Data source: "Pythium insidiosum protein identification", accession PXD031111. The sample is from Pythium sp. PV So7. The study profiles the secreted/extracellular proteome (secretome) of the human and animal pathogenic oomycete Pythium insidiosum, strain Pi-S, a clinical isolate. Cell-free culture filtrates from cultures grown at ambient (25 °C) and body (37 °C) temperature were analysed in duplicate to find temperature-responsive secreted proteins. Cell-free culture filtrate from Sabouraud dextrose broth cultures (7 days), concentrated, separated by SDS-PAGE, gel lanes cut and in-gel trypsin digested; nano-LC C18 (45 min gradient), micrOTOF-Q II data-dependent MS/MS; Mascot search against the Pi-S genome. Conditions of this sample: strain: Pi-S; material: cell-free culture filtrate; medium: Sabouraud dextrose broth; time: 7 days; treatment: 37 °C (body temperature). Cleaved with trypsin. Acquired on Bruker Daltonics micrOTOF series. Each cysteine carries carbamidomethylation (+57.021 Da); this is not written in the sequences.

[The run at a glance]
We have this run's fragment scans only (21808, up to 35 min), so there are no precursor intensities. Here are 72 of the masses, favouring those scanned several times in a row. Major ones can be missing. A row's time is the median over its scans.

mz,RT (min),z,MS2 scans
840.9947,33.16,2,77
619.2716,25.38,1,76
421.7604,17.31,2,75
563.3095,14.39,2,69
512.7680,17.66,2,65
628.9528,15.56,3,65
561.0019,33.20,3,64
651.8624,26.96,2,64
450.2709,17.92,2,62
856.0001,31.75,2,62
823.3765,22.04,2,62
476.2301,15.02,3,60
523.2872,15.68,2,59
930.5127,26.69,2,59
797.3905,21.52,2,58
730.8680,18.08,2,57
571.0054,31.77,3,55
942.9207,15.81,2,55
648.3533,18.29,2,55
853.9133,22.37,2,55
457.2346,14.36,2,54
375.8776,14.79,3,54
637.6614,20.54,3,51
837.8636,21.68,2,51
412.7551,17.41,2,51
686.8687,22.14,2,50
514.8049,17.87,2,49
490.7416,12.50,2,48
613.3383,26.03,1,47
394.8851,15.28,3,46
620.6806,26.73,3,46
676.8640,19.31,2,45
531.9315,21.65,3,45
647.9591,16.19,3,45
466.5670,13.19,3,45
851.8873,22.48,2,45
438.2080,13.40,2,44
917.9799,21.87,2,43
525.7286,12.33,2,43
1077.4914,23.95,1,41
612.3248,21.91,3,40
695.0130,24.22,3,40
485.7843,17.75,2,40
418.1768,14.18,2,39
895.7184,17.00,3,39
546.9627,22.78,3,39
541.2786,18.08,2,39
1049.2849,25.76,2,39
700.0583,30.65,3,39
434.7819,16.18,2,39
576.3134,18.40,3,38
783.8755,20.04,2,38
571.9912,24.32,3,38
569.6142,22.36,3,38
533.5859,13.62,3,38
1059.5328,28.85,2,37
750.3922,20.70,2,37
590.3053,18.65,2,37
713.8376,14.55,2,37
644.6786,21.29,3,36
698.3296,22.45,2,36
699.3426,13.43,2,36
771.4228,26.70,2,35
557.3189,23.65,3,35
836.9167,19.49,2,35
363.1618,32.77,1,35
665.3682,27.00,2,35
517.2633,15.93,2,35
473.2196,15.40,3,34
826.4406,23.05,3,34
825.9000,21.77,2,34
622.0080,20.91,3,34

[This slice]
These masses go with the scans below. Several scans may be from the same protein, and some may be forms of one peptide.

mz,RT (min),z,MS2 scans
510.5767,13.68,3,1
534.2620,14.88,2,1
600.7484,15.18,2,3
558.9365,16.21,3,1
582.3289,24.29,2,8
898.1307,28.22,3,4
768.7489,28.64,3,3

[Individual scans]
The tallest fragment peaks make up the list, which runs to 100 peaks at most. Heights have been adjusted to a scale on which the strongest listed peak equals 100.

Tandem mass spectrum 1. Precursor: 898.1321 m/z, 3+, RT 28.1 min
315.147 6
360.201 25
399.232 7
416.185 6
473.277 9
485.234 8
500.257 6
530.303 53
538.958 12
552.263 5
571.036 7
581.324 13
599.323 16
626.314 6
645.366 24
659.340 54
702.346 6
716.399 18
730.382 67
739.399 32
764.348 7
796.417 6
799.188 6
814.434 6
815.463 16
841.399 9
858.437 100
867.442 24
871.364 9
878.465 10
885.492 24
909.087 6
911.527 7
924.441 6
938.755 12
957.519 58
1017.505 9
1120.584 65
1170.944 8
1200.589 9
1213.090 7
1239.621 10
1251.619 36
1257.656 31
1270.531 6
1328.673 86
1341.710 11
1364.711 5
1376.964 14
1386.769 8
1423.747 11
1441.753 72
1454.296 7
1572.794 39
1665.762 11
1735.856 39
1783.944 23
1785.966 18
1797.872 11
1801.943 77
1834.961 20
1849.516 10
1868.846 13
Ranking:
1. AVLDTVNTASVEGALMYVQAEGINAR, 99%
Source protein: Uncharacterized protein (P43SY_008155, A0AAD5Q9V4, Pythium insidiosum)
Fragment ions: 858.437 [y8], 1328.673 [b14], 1441.753 [b15], 730.382 [y7], 1120.584 [y10], 957.519 [y9], 659.340 [y6], 530.303 [y5], 1572.794 [b16], 1735.856 [b17], 1251.619 [y11], 1257.656 [b13], 360.201 [y3], 867.442 [b9-H2O], 1834.961 [b18], 581.324 [b6-H2O], 1423.747 [b15-H2O], 1239.621 [b13-H2O], 1200.589 [b12], 473.277 [y4], 814.434 [b8], 796.417 [b8-H2O], 626.314 [y11++], 1364.711 [y12]

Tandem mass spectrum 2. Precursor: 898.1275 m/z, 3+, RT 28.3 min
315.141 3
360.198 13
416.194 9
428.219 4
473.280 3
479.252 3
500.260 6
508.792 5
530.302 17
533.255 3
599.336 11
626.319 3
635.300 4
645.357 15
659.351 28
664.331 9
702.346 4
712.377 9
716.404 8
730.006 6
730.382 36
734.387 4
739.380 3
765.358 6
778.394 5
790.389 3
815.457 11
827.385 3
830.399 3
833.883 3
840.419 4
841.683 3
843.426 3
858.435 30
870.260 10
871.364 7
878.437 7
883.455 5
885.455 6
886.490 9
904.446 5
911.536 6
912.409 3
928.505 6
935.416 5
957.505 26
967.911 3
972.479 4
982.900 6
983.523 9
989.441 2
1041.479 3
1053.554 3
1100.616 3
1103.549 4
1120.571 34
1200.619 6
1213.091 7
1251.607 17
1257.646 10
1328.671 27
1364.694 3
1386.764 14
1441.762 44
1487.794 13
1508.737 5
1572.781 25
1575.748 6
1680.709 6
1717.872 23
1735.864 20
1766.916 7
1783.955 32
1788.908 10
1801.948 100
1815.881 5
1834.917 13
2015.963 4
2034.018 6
Same precursor as scan 1 and at about the same time. Recurring here: scan 1's y6, y7, y8, y9, y10, y11, y11++ and y12.
Ranking:
1. AVLDTVNTASVEGALMYVQAEGINAR, 99%
Source protein: Uncharacterized protein (P43SY_008155, A0AAD5Q9V4, Pythium insidiosum)
Fragment ions: 1441.762 [b15], 730.382 [y7], 1120.571 [y10], 858.435 [y8], 659.351 [y6], 1328.671 [b14], 957.505 [y9], 1572.781 [b16], 1717.872 [b17-H2O], 1735.864 [b17], 530.302 [y5], 1251.607 [y11], 1834.917 [b18], 360.198 [y3], 599.336 [b6], 1257.646 [b13], 712.377 [y7-H2O], 2034.018 [b20], 885.455 [b9], 1200.619 [b12], 904.446 [y17++], 840.419 [y8-H2O], 1103.549 [y10-NH3], 479.252 [y9++], 473.280 [y4], 626.319 [y11++], 1364.694 [y12], 1053.554 [b11-H2O]

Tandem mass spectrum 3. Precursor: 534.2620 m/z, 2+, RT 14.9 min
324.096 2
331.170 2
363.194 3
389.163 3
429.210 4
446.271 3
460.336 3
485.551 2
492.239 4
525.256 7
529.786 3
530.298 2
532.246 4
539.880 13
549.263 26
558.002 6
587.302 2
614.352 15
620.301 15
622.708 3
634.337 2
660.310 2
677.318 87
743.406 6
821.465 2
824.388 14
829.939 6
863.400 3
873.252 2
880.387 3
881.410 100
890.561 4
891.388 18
Ranking:
1. SVGFGAGTESR, 99%
Source protein: Uncharacterized protein (Poli38472_003567, A0A8K1CNS4, Pythium oligandrum)
Fragment ions: 881.410 [y9], 677.318 [b8], 549.263 [y5], 620.301 [y6], 824.388 [y8], 525.256 [precursor-H2O++], 492.239 [y4], 863.400 [y9-H2O]

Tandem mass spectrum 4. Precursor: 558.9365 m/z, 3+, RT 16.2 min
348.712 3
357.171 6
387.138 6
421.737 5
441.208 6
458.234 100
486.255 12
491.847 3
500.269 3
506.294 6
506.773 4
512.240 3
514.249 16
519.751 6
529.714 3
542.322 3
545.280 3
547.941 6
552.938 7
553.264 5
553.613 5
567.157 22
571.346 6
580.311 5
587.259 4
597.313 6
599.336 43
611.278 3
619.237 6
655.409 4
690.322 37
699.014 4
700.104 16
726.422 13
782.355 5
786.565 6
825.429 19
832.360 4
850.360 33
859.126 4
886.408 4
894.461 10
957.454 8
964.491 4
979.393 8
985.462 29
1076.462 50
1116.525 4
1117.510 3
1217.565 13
Ranking:
1. IKD[Methyl]EVPECMTPGER, 45%
2. IKDE[Methyl]VPECMTPGER, 25%
3. IK[Methyl]DEVPECMTPGER, 20%
Source protein: Uncharacterized protein (P43SY_004859, A0AAD5M7C3, Pythium insidiosum)
Fragment ions, taking the likeliest candidate: 458.234 [y4], 1076.462 [y9], 599.336 [b5], 690.322 [y6], 850.360 [y7], 985.462 [b8], 825.429 [b7], 1217.565 [b10], 486.255 [internal-KD[Methyl]EV], 979.393 [y8], 552.938 [precursor-H2O+++], 571.346 [a5], 441.208 [y4-NH3], 553.264 [precursor-NH3+++], 1116.525 [b9], 500.269 [b4], 529.714 [y9-H2O++]

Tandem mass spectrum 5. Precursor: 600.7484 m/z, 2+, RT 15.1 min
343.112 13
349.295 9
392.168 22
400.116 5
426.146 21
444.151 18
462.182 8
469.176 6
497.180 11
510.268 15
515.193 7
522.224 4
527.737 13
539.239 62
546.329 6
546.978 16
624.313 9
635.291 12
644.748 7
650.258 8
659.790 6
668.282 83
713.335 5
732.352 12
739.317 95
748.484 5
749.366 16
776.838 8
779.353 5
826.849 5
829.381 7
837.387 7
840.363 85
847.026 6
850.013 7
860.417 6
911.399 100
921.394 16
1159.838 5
Ranking:
1. ECATAEFGCR, 99%
Source protein: Uncharacterized protein (P43SY_008155, A0AAD5Q9V4, Pythium insidiosum)
Fragment ions: 911.399 [y8], 739.317 [y6], 840.363 [y7], 668.282 [y5], 539.239 [y4], 392.168 [y3], 444.151 [b4-H2O], 515.193 [b5-H2O]

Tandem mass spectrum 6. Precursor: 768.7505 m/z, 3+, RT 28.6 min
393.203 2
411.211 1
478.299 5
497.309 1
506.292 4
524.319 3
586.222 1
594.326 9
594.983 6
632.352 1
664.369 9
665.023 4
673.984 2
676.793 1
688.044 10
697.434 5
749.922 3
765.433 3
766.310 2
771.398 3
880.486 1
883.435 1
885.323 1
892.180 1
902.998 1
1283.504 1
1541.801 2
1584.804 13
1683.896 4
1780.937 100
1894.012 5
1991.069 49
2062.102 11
Ranking:
1. ELAPIPVGANAYDVFKDFIPK, 90%
Source protein: SCP domain-containing protein (P43SY_006508, A0AAD5M2G8, Pythium insidiosum)
Fragment ions: 1780.937 [y16], 1991.069 [y18], 1584.804 [y14], 2062.102 [y19], 688.044 [y19+++], 1894.012 [y17], 506.292 [b5-H2O], 1683.896 [y15]

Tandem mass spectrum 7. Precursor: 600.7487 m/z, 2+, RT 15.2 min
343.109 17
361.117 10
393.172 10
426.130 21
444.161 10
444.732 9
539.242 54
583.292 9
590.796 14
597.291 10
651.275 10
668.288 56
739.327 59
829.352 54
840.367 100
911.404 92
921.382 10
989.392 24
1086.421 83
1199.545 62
Same precursor as scan 5 and at about the same time. Shared peaks include that scan's y4, y5, y6, y7 and y8.
Ranking:
1. ECATAEFGCR, 99%
Source protein: Uncharacterized protein (P43SY_008155, A0AAD5Q9V4, Pythium insidiosum)
Fragment ions: 840.367 [y7], 911.404 [y8], 739.327 [y6], 668.288 [y5], 539.242 [y4], 343.109 [b3-H2O], 361.117 [b3], 444.161 [b4-H2O]

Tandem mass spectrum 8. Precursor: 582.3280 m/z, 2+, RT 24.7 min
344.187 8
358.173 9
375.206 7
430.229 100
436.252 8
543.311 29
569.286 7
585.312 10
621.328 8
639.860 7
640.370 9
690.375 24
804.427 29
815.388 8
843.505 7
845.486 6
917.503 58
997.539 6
Ranking:
1. FVLNFIPEGK, 99%
Source protein: Uncharacterized protein (P43SY_004859, A0AAD5M7C3, Pythium insidiosum)
Fragment ions: 430.229 [y4], 917.503 [y8], 804.427 [y7], 543.311 [y5], 690.375 [y6], 621.328 [b5]

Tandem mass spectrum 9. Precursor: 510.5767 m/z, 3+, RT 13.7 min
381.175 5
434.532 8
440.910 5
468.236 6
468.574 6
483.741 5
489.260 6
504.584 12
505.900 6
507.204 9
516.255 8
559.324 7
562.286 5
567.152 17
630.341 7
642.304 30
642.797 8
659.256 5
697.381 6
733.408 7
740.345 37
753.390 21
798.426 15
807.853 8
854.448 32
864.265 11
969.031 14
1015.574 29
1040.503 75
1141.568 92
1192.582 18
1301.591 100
Ranking:
1. EVCTGETGHAEAIR, 90%
Source protein: peptide-methionine (S)-S-oxide reductase (P43SY_008876, A0AAD5LRB9, Pythium insidiosum)
Fragment ions: 1301.591 [y12], 1141.568 [y11], 1040.503 [y10], 854.448 [y8], 642.304 [y12-H2O++], 753.390 [y7], 434.532 [y12+++], 642.797 [y12-NH3++], 559.324 [y5], 562.286 [y11-H2O++], 483.741 [y9-NH3++]

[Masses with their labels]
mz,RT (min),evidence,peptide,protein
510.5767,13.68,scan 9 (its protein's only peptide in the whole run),EVCTGETGHAEAIR,peptide-methionine (S)-S-oxide reductase (A0AAD5LRB9) (rests on one peptide)
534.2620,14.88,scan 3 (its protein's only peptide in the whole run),SVGFGAGTESR,Uncharacterized protein (A0A8K1CNS4) (rests on one peptide)
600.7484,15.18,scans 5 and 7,ECATAEFGCR,Uncharacterized protein (A0AAD5Q9V4)
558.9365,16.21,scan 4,IKD[Methyl]EVPECMTPGER (site uncertain),Uncharacterized protein (A0AAD5M7C3)
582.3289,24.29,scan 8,FVLNFIPEGK,Uncharacterized protein (A0AAD5M7C3)
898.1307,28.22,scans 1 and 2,AVLDTVNTASVEGALMYVQAEGINAR,Uncharacterized protein (A0AAD5Q9V4)
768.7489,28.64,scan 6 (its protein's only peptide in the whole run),ELAPIPVGANAYDVFKDFIPK,SCP domain-containing protein (A0AAD5M2G8) (rests on one peptide)

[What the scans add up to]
- Scans 1, 2, 5 and 7: 2 peptides of Uncharacterized protein (P43SY_008155, A0AAD5Q9V4, Pythium insidiosum). These scans cover residues 107-132 and 384-393 of its 486 residues.
- Scans 4 and 8: 2 peptides of Uncharacterized protein (P43SY_004859, A0AAD5M7C3, Pythium insidiosum). These scans cover residues 287-296 and 317-330 of its 447 residues.